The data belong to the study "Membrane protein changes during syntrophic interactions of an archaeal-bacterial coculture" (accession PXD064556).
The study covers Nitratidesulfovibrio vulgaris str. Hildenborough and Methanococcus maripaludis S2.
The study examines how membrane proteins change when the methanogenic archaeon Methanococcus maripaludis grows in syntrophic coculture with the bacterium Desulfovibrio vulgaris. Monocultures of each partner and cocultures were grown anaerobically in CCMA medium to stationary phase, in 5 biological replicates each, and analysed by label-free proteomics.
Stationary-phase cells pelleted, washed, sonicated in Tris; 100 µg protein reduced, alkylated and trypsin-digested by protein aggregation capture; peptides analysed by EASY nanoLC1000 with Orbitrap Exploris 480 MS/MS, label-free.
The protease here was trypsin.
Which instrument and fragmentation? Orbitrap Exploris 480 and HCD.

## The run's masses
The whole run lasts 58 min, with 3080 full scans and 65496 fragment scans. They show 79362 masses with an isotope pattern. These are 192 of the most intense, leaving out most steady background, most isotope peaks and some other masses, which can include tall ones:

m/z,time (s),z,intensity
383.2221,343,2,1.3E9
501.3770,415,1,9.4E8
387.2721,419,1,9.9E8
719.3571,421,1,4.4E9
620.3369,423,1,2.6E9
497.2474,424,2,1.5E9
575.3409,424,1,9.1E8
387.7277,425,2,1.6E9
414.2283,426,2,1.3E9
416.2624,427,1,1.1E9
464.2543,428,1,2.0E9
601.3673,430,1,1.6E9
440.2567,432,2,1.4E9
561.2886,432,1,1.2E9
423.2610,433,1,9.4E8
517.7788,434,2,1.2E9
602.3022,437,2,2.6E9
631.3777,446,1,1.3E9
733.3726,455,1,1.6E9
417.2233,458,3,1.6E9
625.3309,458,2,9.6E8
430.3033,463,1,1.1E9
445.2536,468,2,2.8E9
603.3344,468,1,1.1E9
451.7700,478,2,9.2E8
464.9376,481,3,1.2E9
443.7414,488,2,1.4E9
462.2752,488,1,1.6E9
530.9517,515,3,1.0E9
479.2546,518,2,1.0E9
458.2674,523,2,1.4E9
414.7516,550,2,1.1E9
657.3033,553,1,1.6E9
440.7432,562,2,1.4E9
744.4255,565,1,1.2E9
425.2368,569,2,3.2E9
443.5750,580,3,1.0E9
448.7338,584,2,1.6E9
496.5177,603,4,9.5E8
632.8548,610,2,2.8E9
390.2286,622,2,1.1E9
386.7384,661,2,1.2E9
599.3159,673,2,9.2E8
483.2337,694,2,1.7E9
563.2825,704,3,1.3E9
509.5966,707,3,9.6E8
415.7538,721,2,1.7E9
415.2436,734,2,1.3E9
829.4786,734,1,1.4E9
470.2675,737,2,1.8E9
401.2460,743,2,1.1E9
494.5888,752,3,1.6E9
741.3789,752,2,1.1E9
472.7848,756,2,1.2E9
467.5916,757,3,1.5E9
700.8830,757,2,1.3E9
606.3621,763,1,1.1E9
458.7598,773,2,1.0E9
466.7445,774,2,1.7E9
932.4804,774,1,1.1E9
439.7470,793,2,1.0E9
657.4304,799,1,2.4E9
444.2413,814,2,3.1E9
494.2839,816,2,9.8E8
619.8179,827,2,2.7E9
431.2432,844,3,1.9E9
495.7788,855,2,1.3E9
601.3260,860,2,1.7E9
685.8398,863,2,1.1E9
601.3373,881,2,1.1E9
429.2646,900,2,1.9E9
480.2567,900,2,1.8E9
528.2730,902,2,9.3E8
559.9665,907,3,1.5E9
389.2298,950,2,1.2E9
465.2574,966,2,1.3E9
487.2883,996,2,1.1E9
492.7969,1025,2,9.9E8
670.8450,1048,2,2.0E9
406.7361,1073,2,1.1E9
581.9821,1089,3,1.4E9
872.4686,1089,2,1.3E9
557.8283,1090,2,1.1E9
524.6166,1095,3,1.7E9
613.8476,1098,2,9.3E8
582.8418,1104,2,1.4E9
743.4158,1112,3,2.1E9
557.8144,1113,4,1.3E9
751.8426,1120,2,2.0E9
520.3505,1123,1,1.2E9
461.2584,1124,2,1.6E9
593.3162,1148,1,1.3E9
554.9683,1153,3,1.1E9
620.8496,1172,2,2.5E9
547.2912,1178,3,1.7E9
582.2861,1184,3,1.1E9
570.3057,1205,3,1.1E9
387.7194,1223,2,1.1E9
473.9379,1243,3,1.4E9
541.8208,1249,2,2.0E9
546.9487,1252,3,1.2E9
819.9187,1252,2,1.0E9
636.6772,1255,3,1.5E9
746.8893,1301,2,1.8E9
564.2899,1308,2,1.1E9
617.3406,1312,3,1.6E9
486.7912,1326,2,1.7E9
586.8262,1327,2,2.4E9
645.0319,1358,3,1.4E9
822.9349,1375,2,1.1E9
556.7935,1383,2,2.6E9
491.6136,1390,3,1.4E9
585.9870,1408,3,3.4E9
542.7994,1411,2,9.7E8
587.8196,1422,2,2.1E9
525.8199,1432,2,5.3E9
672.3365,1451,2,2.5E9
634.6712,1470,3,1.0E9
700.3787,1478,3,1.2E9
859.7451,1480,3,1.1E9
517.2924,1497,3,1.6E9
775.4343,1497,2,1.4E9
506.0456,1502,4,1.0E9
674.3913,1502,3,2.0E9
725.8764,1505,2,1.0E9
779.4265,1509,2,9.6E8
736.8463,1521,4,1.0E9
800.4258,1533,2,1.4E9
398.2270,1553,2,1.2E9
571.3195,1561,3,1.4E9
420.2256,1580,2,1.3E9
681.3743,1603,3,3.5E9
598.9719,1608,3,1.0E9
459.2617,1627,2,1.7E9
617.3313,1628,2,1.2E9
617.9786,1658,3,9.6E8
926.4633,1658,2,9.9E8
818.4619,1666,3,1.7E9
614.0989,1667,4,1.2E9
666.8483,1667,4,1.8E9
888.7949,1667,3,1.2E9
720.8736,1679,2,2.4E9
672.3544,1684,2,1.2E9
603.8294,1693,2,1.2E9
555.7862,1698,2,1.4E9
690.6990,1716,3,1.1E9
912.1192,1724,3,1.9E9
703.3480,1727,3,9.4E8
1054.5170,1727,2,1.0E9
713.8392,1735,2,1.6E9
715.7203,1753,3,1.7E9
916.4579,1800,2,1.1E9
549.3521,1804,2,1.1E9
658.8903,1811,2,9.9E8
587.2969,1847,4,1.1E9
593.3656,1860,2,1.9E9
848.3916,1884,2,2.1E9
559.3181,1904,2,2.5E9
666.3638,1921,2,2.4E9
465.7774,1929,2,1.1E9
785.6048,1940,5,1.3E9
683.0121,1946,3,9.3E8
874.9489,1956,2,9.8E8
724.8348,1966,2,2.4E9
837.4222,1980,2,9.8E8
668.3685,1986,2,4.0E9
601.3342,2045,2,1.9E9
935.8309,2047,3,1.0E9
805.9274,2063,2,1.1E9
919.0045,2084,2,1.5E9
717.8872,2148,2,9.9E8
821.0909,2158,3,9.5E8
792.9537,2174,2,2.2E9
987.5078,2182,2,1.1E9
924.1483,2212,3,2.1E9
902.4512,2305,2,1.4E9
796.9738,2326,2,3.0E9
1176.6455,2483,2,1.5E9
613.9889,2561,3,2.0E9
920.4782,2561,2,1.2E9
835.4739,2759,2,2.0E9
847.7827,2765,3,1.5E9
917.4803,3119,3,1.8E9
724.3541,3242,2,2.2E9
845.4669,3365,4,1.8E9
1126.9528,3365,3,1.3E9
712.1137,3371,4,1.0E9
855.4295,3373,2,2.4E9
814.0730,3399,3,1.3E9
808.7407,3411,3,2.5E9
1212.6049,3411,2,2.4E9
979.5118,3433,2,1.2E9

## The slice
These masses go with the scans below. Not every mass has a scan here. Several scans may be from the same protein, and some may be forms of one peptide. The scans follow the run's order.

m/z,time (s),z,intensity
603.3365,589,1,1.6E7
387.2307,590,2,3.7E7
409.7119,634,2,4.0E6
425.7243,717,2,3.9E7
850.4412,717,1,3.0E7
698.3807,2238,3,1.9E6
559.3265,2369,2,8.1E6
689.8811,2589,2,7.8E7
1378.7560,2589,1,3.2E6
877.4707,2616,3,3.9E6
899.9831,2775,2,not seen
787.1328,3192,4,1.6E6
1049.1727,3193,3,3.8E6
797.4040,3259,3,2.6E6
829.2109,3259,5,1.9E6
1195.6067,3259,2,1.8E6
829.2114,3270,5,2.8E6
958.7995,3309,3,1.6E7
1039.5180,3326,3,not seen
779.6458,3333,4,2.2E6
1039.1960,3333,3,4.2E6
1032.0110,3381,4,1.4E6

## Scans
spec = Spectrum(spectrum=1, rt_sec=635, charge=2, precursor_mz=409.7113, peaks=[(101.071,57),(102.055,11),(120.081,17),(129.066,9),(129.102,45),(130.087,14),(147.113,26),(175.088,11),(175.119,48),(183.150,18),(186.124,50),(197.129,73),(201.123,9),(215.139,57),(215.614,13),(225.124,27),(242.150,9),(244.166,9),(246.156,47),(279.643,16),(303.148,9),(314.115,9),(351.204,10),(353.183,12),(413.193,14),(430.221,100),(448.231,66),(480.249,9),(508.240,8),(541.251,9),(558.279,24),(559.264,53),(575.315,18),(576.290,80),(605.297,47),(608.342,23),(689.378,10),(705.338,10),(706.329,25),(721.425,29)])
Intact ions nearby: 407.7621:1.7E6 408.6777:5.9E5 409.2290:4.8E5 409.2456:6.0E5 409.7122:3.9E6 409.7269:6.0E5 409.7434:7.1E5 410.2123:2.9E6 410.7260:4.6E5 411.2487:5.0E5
Sequences that fit: unassigned

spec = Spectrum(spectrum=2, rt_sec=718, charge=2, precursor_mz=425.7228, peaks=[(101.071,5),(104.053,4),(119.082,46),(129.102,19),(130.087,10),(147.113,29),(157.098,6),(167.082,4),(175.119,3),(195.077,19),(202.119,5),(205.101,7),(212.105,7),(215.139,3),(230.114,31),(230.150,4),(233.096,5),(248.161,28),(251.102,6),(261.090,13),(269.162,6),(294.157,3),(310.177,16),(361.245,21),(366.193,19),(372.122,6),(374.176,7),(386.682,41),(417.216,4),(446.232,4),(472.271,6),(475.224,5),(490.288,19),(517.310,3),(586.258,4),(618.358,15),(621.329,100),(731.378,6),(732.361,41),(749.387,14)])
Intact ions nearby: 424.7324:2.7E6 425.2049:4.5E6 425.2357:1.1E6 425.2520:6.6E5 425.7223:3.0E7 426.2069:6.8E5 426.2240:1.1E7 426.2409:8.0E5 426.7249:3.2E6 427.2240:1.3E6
Sequences that fit:
1) TQMELTK	99%
Ion assignments: 621.329 [y5] | 732.361 [y6-NH3] | 230.114 [b2] | 147.113 [y1] | 248.161 [y2] | 361.245 [y3] | 366.193 [y6-H2O²⁺] | 490.288 [y4] | 129.102 [y1-H2O] | 749.387 [y6] | 261.090 [int(ME)] | 130.087 [y1-NH3] | 212.105 [b2-H2O] | 374.176 [int(MEL)] | 731.378 [y6-H2O] | 475.224 [int(MELT)] | 233.096 [int(ME-CO)] | 202.119 [a2] | 101.071 [imm(Q)] | 104.053 [imm(M)] | 230.150 [y2-H2O] | 586.258 [b5-NH3] | 215.139 [int(LT)]

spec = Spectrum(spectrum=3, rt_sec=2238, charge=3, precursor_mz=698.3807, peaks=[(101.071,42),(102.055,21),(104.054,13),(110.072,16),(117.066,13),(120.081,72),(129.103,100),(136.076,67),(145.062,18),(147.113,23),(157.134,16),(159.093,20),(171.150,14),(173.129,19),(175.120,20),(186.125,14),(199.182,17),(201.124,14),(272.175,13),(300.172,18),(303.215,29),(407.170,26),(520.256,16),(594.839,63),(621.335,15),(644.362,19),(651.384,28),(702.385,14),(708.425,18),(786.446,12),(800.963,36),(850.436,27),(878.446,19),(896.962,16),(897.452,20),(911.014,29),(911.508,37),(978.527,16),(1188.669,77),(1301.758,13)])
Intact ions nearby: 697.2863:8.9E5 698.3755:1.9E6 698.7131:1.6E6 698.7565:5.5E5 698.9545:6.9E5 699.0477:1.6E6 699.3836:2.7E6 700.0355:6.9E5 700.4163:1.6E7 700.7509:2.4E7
Sequences that fit:
1) SGQGYWLLPLKTQMELTK	99%
Ion assignments: 129.103 [y1-H2O] | 1188.669 [y10] | 136.076 [imm(Y)] | 594.839 [y10²⁺] | 101.071 [imm(Q)] | 911.508 [y15²⁺+i] | 800.963 [y13²⁺] | 911.014 [y15²⁺] | 651.384 [y11²⁺] | 850.436 [y7] | 407.170 [int(GYW)] | 147.113 [y1] | 102.055 [imm(E)] | 159.093 [imm(W)] | 300.172 [int(WL)] | 145.062 [b2] | 520.256 [int(GYWL)] | 978.527 [y8] | 621.335 [y5] | 104.054 [imm(M)] | 117.066 [a2] | 272.175 [int(WL-CO)] | 1301.758 [y11]

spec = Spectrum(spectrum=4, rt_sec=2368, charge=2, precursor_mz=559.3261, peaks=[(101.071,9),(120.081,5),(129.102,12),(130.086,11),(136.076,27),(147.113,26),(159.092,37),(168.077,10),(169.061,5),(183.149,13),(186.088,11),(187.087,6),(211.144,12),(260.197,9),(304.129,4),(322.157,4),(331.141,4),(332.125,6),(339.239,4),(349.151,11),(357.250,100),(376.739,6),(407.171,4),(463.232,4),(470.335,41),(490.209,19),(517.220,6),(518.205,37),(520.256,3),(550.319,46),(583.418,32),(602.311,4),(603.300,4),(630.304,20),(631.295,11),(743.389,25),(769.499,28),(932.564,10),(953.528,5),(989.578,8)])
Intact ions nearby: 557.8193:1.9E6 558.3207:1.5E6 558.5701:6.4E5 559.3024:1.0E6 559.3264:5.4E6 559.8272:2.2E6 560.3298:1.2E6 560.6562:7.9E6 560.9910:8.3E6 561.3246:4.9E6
Sequences that fit:
1) QGYWLLPLK	99%
Ion assignments: 357.250 [y3] | 550.319 [p-H2O²⁺] | 470.335 [y4] | 159.092 [imm(W)] | 518.205 [b4-NH3] | 583.418 [y5] | 769.499 [y6] | 136.076 [imm(Y)] | 147.113 [y1] | 743.389 [b6-H2O] | 630.304 [b5-H2O] | 183.149 [int(LP-CO)] | 129.102 [y1-H2O] | 211.144 [int(LP)] | 349.151 [b3] | 130.086 [y1-NH3] | 186.088 [b2] | 168.077 [b2-H2O] | 932.564 [y7] | 260.197 [y2] | 101.071 [a1] | 989.578 [y8] | 517.220 [b4-H2O] | 376.739 [y6-NH3²⁺] | 332.125 [b3-NH3] | 953.528 [b8-H2O] | 169.061 [b2-NH3] | 331.141 [b3-H2O] | 463.232 [int(YWL)] | 339.239 [y3-H2O] | 407.171 [int(GYW)] | 520.256 [int(GYWL)]

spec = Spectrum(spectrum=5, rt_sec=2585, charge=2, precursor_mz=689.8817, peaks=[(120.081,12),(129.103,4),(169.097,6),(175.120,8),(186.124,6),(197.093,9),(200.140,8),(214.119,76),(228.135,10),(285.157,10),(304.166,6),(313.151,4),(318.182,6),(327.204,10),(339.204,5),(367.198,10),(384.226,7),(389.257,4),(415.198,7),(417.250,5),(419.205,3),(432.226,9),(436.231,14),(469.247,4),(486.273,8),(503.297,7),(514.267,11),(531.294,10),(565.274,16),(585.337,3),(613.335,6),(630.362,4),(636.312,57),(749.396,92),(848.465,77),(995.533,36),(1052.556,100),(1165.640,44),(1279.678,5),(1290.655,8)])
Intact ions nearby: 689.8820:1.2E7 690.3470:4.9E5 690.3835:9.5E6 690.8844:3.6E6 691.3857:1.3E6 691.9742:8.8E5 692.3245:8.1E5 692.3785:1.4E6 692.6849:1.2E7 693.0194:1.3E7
Sequences that fit:
1) VNLGFVIAEFNR	99%
Ion assignments: 1052.556 [y9] | 749.396 [y6] | 848.465 [y7] | 214.119 [b2] | 636.312 [y5] | 1165.640 [y10] | 995.533 [y8] | 565.274 [y4] | 436.231 [y3] | 120.081 [imm(F)] | 514.267 [b5-NH3] | 285.157 [int(NLG)] | 531.294 [b5] | 228.135 [int(NL)] | 367.198 [b4-NH3] | 327.204 [b3] | 197.093 [b2-NH3] | 432.226 [int(NLGF)] | 200.140 [int(NL-CO)] | 175.120 [y1] | 384.226 [b4] | 503.297 [a5] | 613.335 [b6-NH3] | 318.182 [int(LGF)] | 304.166 [int(GFV)] | 186.124 [a2] | 417.250 [int(LGFV)] | 1279.678 [y11] | 630.362 [b6] | 419.205 [y3-NH3]

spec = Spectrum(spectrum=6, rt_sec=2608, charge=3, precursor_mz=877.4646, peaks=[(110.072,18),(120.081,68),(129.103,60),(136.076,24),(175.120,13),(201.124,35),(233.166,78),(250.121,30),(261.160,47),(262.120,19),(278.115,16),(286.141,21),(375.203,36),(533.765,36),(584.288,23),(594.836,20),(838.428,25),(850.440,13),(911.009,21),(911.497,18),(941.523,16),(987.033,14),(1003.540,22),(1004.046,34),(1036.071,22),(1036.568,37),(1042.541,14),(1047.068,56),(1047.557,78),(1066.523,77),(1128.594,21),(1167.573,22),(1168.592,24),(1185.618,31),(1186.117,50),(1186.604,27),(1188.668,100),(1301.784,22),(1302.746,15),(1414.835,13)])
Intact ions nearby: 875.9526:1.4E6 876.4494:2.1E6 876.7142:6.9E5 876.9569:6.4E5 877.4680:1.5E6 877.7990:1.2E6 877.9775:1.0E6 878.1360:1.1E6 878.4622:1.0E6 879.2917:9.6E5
Compared with scan 3, the neutral mass is about 537.25 Da heavier. The peaks in common include that scan's y7, y10, y10²⁺ and y15²⁺.
Sequences that fit:
1) LFNYSGQGYWLLPLKTQMELTK	90%
Ion assignments: 1188.668 [y10] | 233.166 [a2] | 120.081 [imm(F)] | 129.103 [y1-H2O] | 1047.068 [y18²⁺] | 1186.117 [y20²⁺+i] | 261.160 [b2] | 375.203 [b3] | 1004.046 [y17²⁺+i] | 1185.618 [y20²⁺] | 250.121 [int(NY-CO)] | 136.076 [imm(Y)] | 1003.540 [y17²⁺] | 911.009 [y15²⁺] | 1128.594 [y19²⁺] | 594.836 [y10²⁺] | 262.120 [int(FN)] | 278.115 [int(NY)] | 1414.835 [y12] | 850.440 [y7]
Another precursor seems to contribute: DIGMLELAEKAGIKYPLIDVAVTPMGNGAGHAVR (4+), giving 175.120 [y1] | 286.141 [b3] | 838.428 [y9] | 1066.523 [y11] | 1167.573 [y12]

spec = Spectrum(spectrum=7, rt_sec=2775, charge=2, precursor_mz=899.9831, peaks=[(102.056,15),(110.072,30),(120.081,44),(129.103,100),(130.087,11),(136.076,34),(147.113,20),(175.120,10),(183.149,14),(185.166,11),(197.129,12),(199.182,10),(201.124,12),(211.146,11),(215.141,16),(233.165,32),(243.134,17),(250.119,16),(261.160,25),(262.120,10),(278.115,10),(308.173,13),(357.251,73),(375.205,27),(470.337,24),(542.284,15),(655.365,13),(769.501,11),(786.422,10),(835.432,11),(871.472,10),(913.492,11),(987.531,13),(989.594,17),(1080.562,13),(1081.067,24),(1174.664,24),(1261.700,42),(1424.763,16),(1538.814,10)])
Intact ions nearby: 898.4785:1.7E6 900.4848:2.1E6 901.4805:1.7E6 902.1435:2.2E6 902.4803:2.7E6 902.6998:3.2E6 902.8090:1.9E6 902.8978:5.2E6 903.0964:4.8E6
Against scan 4, the neutral mass is about 681.31 Da heavier. The peaks in common include that scan's y1, y3, y4, y6 and y8.
Sequences that fit:
1) LFNYSGQGYWLLPLK	99%
Ion assignments: 129.103 [y1-H2O] | 357.251 [y3] | 120.081 [imm(F)] | 1261.700 [y11] | 136.076 [imm(Y)] | 233.165 [a2] | 375.205 [b3] | 261.160 [b2] | 470.337 [y4] | 1174.664 [y10] | 147.113 [y1] | 989.594 [y8] | 1424.763 [y12] | 250.119 [int(NY-CO)] | 183.149 [int(LP-CO)] | 130.087 [y1-NH3] | 769.501 [y6] | 211.146 [int(LP)] | 1538.814 [y13] | 262.120 [int(FN)] | 278.115 [int(NY)]

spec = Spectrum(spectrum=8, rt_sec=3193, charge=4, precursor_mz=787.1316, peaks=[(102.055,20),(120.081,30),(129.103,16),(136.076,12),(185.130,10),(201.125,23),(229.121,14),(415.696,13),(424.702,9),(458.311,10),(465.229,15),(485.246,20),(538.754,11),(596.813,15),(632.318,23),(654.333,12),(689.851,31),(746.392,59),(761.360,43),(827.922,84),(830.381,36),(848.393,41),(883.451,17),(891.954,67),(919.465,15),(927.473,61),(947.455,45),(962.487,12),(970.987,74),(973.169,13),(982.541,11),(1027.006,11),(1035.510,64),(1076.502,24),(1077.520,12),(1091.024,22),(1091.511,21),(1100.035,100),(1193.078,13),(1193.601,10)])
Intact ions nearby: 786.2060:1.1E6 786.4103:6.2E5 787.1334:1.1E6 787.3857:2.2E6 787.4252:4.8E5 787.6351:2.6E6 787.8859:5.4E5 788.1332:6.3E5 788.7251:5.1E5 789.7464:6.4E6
Sequences that fit:
1) DRNVFESVEESAQYIADRDYNWLIGR	99%
Ion assignments: 1100.035 [y18²⁺] | 827.922 [y13²⁺] | 970.987 [y16²⁺] | 891.954 [y14²⁺] | 1035.510 [y17²⁺] | 927.473 [y15²⁺] | 746.392 [y12²⁺] | 947.455 [b8] | 761.360 [b6] | 848.393 [b7] | 830.381 [b7-H2O] | 689.851 [y11²⁺] | 120.081 [imm(F)] | 1076.502 [b9] | 632.318 [b5] | 201.125 [int(VE-CO)] | 1091.024 [y18-H2O²⁺] | 1091.511 [y18-NH3²⁺] | 485.246 [b4] | 102.055 [imm(E)] | 883.451 [y14-NH3²⁺] | 596.813 [y9²⁺] | 919.465 [a8] | 465.229 [b8-H2O²⁺] | 229.121 [int(VE)] | 415.696 [b7-H2O²⁺] | 1193.078 [y20²⁺] | 962.487 [y16-NH3²⁺] | 654.333 [y10²⁺] | 136.076 [imm(Y)] | 538.754 [b9²⁺] | 1027.006 [y17-NH3²⁺] | 185.130 [int(IA)] | 458.311 [y4] | 424.702 [b7²⁺]

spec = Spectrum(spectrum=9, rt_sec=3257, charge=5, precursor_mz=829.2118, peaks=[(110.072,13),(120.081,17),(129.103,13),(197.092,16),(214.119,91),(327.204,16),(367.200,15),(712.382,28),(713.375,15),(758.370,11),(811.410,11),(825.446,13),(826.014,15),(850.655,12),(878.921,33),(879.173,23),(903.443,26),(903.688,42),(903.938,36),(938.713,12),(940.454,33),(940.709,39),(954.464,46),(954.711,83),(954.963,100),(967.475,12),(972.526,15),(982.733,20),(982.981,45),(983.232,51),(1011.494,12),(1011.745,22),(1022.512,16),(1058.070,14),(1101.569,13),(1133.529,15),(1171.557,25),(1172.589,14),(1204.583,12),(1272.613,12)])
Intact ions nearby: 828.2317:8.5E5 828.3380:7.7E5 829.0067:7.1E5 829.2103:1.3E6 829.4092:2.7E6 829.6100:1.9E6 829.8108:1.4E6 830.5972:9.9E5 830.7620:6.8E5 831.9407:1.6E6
Sequences that fit:
1) VNLGFVIAEFNRDLTFMMEKM[Oxidation]AEEHAEFLGANVSHK via the M+1 peak	15%
2) VNLGFVIAEFNRDLTFM[Oxidation]MEKMAEEHAEFLGANVSHK via the M+1 peak	15%
3) VNLGFVIAEFNRDLTFMM[Oxidation]EKMAEEHAEFLGANVSHK via the M+1 peak	15%
4) VNLGFVIAEFNRDLTFMMEKMAEEH[Oxidation]AEFLGANVSHK via the M+1 peak	10%
5) something unlisted	45%
Ion assignments for the leading candidate: 214.119 [b2] | 712.382 [y7] | 120.081 [imm(F)] | 197.092 [b2-NH3] | 327.204 [b3] | 1133.529 [y29³⁺] | 972.526 [y9] | 367.200 [b4-NH3] | 129.103 [y1-H2O] | 110.072 [imm(H)] | 1101.569 [y10]

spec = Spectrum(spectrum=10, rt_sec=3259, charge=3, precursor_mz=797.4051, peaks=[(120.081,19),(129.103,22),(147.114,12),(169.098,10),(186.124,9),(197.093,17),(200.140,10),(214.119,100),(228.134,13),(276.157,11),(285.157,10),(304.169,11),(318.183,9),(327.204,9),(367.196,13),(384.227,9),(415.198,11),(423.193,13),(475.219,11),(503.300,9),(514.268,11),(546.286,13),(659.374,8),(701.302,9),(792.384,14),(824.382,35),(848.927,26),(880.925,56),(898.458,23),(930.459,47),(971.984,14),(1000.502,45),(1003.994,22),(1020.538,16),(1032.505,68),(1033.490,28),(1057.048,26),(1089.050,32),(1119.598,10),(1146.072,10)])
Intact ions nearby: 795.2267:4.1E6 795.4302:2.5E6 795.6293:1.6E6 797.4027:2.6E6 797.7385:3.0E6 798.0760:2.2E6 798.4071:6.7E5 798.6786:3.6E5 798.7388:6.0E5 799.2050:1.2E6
Relative to scan 5, this peptide measures about 1011.44 Da heavier. The peaks in common include scan 5's b2, b3 and b4.
Sequences that fit:
1) VNLGFVIAEFNRDLTFMM[Oxidation]EK	95%
2) VNLGFVIAEFNRDLTFM[Oxidation]MEK	5%
Ion assignments for the leading candidate: 214.119 [b2] | 1032.505 [y17²⁺] | 880.925 [y14²⁺] | 930.459 [y15²⁺] | 1000.502 [y17-CH4SO²⁺] | 824.382 [y13²⁺] | 1089.050 [y18²⁺] | 848.927 [y14-CH4SO²⁺] | 1057.048 [y18-CH4SO²⁺] | 898.458 [y15-CH4SO²⁺] | 129.103 [y1-H2O] | 1003.994 [y16²⁺] | 120.081 [imm(F)] | 197.093 [b2-NH3] | 792.384 [y13-CH4SO²⁺] | 367.196 [b4-NH3] | 423.193 [y3] | 228.134 [int(NL)] | 147.114 [y1] | 514.268 [b5-NH3] | 276.157 [y2] | 304.169 [int(GFV)] | 200.140 [int(NL-CO)] | 1146.072 [y19²⁺] | 285.157 [int(NLG)] | 318.183 [int(LGF)] | 327.204 [b3] | 186.124 [a2] | 701.302 [y5] | 384.227 [b4]

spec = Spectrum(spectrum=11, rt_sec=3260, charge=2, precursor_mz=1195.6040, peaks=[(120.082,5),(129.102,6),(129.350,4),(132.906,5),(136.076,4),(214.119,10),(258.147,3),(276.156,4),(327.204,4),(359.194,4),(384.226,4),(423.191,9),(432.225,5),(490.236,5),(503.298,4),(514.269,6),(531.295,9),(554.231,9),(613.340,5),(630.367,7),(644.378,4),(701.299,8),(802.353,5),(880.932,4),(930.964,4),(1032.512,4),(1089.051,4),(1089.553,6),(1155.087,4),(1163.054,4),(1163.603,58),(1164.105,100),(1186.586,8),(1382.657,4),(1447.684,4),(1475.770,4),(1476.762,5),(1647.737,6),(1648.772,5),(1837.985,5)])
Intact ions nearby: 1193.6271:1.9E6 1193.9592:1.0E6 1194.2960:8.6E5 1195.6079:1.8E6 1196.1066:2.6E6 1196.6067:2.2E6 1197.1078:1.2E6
The same neutral mass as scan 10, in a different charge state and at about the same time. The peaks in common include scan 10's b3, b4, y2, y3, y5, y14²⁺, y17²⁺ and y18²⁺.
Sequences that fit:
1) VNLGFVIAEFNRDLTFMM[Oxidation]EK	90%
2) VNLGFVIAEFNRDLTFM[Oxidation]MEK	5%
Ion assignments for the leading candidate: 1164.105 [p-CH4SO²⁺+i] | 1163.603 [p-CH4SO²⁺] | 214.119 [b2] | 531.295 [b5] | 423.191 [y3] | 554.231 [y4] | 1186.586 [p-H2O²⁺] | 701.299 [y5] | 630.367 [b6] | 129.102 [y1-H2O] | 1089.553 [y18²⁺+i] | 1647.737 [y13] | 514.269 [b5-NH3] | 1476.762 [b13+i] | 802.353 [y6] | 120.082 [imm(F)] | 613.340 [b6-NH3] | 432.225 [int(NLGF)] | 490.236 [y4-CH4SO] | 1032.512 [y17²⁺] | 503.298 [a5] | 276.156 [y2] | 1475.770 [b13] | 359.194 [y3-CH4SO] | 1089.051 [y18²⁺] | 384.226 [b4] | 327.204 [b3] | 1447.684 [y11] | 880.932 [y14²⁺] | 258.147 [y2-H2O]

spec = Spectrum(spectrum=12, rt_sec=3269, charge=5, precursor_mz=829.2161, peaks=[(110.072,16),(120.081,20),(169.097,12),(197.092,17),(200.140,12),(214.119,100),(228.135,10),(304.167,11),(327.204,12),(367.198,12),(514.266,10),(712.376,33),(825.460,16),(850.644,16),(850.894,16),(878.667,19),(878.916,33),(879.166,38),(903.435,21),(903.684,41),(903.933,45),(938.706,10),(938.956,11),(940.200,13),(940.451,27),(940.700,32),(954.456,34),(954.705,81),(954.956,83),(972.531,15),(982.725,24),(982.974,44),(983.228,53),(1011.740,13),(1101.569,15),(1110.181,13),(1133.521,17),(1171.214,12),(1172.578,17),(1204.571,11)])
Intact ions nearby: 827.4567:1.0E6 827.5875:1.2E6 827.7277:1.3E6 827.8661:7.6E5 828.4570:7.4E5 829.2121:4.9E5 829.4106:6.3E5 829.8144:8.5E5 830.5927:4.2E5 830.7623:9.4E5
Sequences that fit:
1) VNLGFVIAEFNRDLTFMMEKM[Oxidation]AEEHAEFLGANVSHK via the M+1 peak	15%
2) VNLGFVIAEFNRDLTFM[Oxidation]MEKMAEEHAEFLGANVSHK via the M+1 peak	15%
3) VNLGFVIAEFNRDLTFMM[Oxidation]EKMAEEHAEFLGANVSHK via the M+1 peak	15%
4) VNLGFVIAEFNRDLTFMMEKMAEEH[Oxidation]AEFLGANVSHK via the M+1 peak	10%
5) something unlisted	45%
Ion assignments for the leading candidate: 214.119 [b2] | 712.376 [y7] | 120.081 [imm(F)] | 1133.521 [y29³⁺] | 197.092 [b2-NH3] | 825.460 [y8] | 110.072 [imm(H)] | 972.531 [y9] | 1101.569 [y10] | 1171.214 [y30³⁺] | 327.204 [b3] | 367.198 [b4-NH3] | 304.167 [int(GFV)] | 514.266 [b5-NH3]

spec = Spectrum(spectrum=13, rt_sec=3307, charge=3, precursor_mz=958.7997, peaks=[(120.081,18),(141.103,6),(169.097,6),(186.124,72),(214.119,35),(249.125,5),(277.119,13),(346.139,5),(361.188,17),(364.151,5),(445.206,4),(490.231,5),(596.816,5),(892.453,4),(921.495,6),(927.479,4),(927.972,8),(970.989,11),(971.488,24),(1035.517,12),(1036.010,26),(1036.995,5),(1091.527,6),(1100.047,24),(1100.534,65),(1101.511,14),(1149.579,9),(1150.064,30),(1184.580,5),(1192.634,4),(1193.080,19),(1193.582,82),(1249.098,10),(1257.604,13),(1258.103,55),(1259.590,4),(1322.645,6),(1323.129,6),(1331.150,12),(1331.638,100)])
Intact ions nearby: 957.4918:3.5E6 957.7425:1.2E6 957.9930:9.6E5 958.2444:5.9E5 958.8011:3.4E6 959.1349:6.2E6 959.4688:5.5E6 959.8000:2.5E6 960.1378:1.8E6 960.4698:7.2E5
Compared with scan 8, this peptide measures about 271.12 Da lighter. Recurring here: scan 8's y9²⁺, y15²⁺, y16²⁺, y17²⁺, y18²⁺ and y20²⁺. Moved by the same mass: scan 8's b4 to 214.119 (b2 here), b5 to 361.188 (b3 here), b6 to 490.231 (b4 here).
Sequences that fit:
1) NVFESVEESAQYIADRDYNWLIGR	90%
Ion assignments: 186.124 [a2] | 214.119 [b2] | 1036.010 [y17²⁺+i] | 971.488 [y16²⁺+i] | 1100.047 [y18²⁺] | 1193.080 [y20²⁺] | 120.081 [imm(F)] | 361.188 [b3] | 1257.604 [y21²⁺] | 1331.150 [y22²⁺] | 1035.517 [y17²⁺] | 970.989 [y16²⁺] | 1249.098 [y21-NH3²⁺] | 1149.579 [y19²⁺] | 927.972 [y15²⁺+i] | 1091.527 [y18-NH3²⁺] | 1322.645 [y22-NH3²⁺] | 921.495 [y7] | 596.816 [y9²⁺] | 364.151 [int(FES)] | 1184.580 [y20-NH3²⁺] | 346.139 [int(FES-H2O)] | 490.231 [b4] | 927.479 [y15²⁺] | 1192.634 [y9]

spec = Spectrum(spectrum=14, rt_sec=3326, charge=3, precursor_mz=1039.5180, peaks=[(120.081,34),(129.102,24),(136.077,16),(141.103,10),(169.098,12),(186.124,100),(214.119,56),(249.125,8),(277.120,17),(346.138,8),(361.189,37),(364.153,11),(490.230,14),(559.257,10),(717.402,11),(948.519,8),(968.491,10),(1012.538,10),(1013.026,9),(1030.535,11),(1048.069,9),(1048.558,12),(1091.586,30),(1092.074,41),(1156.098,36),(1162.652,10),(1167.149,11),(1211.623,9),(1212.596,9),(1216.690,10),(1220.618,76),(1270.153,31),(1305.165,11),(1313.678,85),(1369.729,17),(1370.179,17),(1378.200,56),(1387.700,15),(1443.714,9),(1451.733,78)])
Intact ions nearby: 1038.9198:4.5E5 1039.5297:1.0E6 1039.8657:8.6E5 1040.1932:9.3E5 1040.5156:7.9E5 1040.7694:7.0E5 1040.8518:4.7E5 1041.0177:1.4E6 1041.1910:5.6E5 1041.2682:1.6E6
Sequences that fit:
1) NVFESVEESAQYIADRDYNWLIGRLK via the M+1 peak	90%
Ion assignments: 186.124 [a2] | 1313.678 [y22²⁺] | 1451.733 [y24²⁺] | 1220.618 [y20²⁺] | 214.119 [b2] | 1378.200 [y23²⁺] | 361.189 [b3] | 1156.098 [y19²⁺] | 120.081 [imm(F)] | 1270.153 [y21²⁺] | 1091.586 [y18²⁺] | 129.102 [y1-H2O] | 277.120 [int(FE)] | 136.077 [imm(Y)] | 490.230 [b4] | 364.153 [int(FES)] | 717.402 [y11²⁺] | 1305.165 [y22-NH3²⁺] | 559.257 [b5-H2O] | 1162.652 [y9] | 1012.538 [y16²⁺] | 1211.623 [y20-H2O²⁺] | 1048.069 [y17²⁺] | 948.519 [y15²⁺] | 346.138 [int(FES-H2O)] | 249.125 [int(FE-CO)]

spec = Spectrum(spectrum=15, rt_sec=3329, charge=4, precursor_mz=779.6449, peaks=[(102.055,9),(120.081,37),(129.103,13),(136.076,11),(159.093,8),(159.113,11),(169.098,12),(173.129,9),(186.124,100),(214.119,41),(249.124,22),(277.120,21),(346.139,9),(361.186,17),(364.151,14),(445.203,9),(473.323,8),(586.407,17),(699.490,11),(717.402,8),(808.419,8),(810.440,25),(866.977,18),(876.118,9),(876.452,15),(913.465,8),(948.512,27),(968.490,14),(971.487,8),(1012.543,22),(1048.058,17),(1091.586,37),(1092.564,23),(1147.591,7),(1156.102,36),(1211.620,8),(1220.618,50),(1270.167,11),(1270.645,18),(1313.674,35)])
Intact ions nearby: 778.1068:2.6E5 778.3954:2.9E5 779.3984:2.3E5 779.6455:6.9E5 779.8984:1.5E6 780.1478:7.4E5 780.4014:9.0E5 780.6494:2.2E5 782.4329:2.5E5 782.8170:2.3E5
Compared with scan 13, this peptide measures about 241.17 Da heavier. Recurring here: scan 13's b2 and b3. Shifted by that mass, divided by the ion's charge: that scan's y9²⁺ to 717.402 (y11²⁺ here), y15²⁺ to 1048.058 (y17²⁺ here), y16²⁺ to 1091.586 (y18²⁺ here), y17²⁺ to 1156.102 (y19²⁺ here), y18²⁺ to 1220.618 (y20²⁺ here).
Sequences that fit:
1) NVFESVEESAQYIADRDYNWLIGRLK	99%
Ion assignments: 186.124 [a2] | 1220.618 [y20²⁺] | 214.119 [b2] | 1091.586 [y18²⁺] | 120.081 [imm(F)] | 1156.102 [y19²⁺] | 1313.674 [y22²⁺] | 948.512 [y15²⁺] | 810.440 [y13²⁺] | 1012.543 [y16²⁺] | 249.124 [int(FE-CO)] | 277.120 [int(FE)] | 866.977 [y14²⁺] | 361.186 [b3] | 1048.058 [y17²⁺] | 586.407 [y5] | 876.452 [y22³⁺+i] | 364.151 [int(FES)] | 129.103 [y1-H2O] | 1270.167 [y21²⁺] | 699.490 [y6] | 136.076 [imm(Y)] | 346.139 [int(FES-H2O)] | 102.055 [imm(E)] | 876.118 [y22³⁺] | 159.093 [imm(W)] | 1211.620 [y20-H2O²⁺] | 717.402 [y11²⁺] | 473.323 [y4] | 1147.591 [y19-NH3²⁺]

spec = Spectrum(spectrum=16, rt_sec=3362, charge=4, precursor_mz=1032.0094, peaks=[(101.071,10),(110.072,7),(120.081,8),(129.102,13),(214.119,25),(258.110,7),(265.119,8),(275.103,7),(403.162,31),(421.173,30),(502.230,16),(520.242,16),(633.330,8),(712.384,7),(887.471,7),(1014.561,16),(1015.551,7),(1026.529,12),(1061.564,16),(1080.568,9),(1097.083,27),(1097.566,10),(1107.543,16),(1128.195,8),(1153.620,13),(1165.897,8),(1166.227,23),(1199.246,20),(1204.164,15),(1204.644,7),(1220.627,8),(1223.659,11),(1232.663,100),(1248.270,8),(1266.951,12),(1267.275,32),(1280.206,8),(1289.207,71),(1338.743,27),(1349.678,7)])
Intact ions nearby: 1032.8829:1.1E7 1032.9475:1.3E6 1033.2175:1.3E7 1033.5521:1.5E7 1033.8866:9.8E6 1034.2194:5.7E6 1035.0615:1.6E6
Sequences that fit:
1) VNLGFVIAEFNRDLTFMMEKMAEEHAEFLGANVSHK	60%
2) something unlisted	40%
Ion assignments: 1267.275 [y33³⁺+i] | 214.119 [b2] | 1166.227 [y30³⁺+i] | 129.102 [y1-H2O] | 1266.951 [y33³⁺] | 1165.897 [y30³⁺] | 1128.195 [y29³⁺] | 120.081 [imm(F)] | 1204.644 [b11] | 712.384 [y7] | 110.072 [imm(H)]
Another precursor seems to contribute: EYQVLGTLAAIELAFKELGYNAEGGVAAAK (3+), giving 421.173 [b3] | 520.242 [b4] | 633.330 [b5] | 887.471 [y10] | 1220.627 [y13] | 1349.678 [y14]

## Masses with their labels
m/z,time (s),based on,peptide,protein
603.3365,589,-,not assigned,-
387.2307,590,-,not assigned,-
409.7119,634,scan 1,not assigned,-
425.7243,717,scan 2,TQMELTK,Conserved archaeal protein (Q6M0X7)
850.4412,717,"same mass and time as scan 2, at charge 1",TQMELTK,Conserved archaeal protein (Q6M0X7)
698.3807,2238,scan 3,SGQGYWLLPLKTQMELTK,Conserved archaeal protein (Q6M0X7)
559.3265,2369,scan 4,QGYWLLPLK,Conserved archaeal protein (Q6M0X7)
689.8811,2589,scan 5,VNLGFVIAEFNR,ribH
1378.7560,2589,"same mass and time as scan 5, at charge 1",VNLGFVIAEFNR,ribH
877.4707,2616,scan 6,LFNYSGQGYWLLPLKTQMELTK,Conserved archaeal protein (Q6M0X7)
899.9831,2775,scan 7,LFNYSGQGYWLLPLK,Conserved archaeal protein (Q6M0X7)
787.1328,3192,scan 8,DRNVFESVEESAQYIADRDYNWLIGR,Conserved archaeal protein (Q6M0X7)
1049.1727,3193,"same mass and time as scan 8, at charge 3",DRNVFESVEESAQYIADRDYNWLIGR,Conserved archaeal protein (Q6M0X7)
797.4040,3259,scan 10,VNLGFVIAEFNRDLTFMM[Oxidation]EK (site uncertain),ribH
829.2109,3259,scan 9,VNLGFVIAEFNRDLTFMMEKM[Oxidation]AEEHAEFLGANVSHK via the M+1 peak (only a guess),"ribH, if the peptide is right"
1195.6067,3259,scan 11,VNLGFVIAEFNRDLTFMM[Oxidation]EK (site uncertain),ribH
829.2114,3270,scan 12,VNLGFVIAEFNRDLTFMMEKM[Oxidation]AEEHAEFLGANVSHK via the M+1 peak (only a guess),"ribH, if the peptide is right"
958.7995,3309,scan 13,NVFESVEESAQYIADRDYNWLIGR,Conserved archaeal protein (Q6M0X7)
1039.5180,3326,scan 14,NVFESVEESAQYIADRDYNWLIGRLK via the M+1 peak,Conserved archaeal protein (Q6M0X7)
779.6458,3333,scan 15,NVFESVEESAQYIADRDYNWLIGRLK,Conserved archaeal protein (Q6M0X7)
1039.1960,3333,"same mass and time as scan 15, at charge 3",NVFESVEESAQYIADRDYNWLIGRLK,Conserved archaeal protein (Q6M0X7)
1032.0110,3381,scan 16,VNLGFVIAEFNRDLTFMMEKMAEEHAEFLGANVSHK (uncertain),"ribH, if the peptide is right"

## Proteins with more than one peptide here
- Scans 2, 3, 4, 6, 7, 8, 13, 14 and 15: 8 peptides of Conserved archaeal protein (MMP0141, Q6M0X7). These scans cover residues 142-169 and 174-195 of its 290 residues.
- Scans 5, 10 and 11: 2 peptides of 6,7-dimethyl-8-ribityllumazine synthase (ribH, P61730). These scans cover residues 2-21 of its 137 residues. Scans 9, 12 and 16 may belong here too.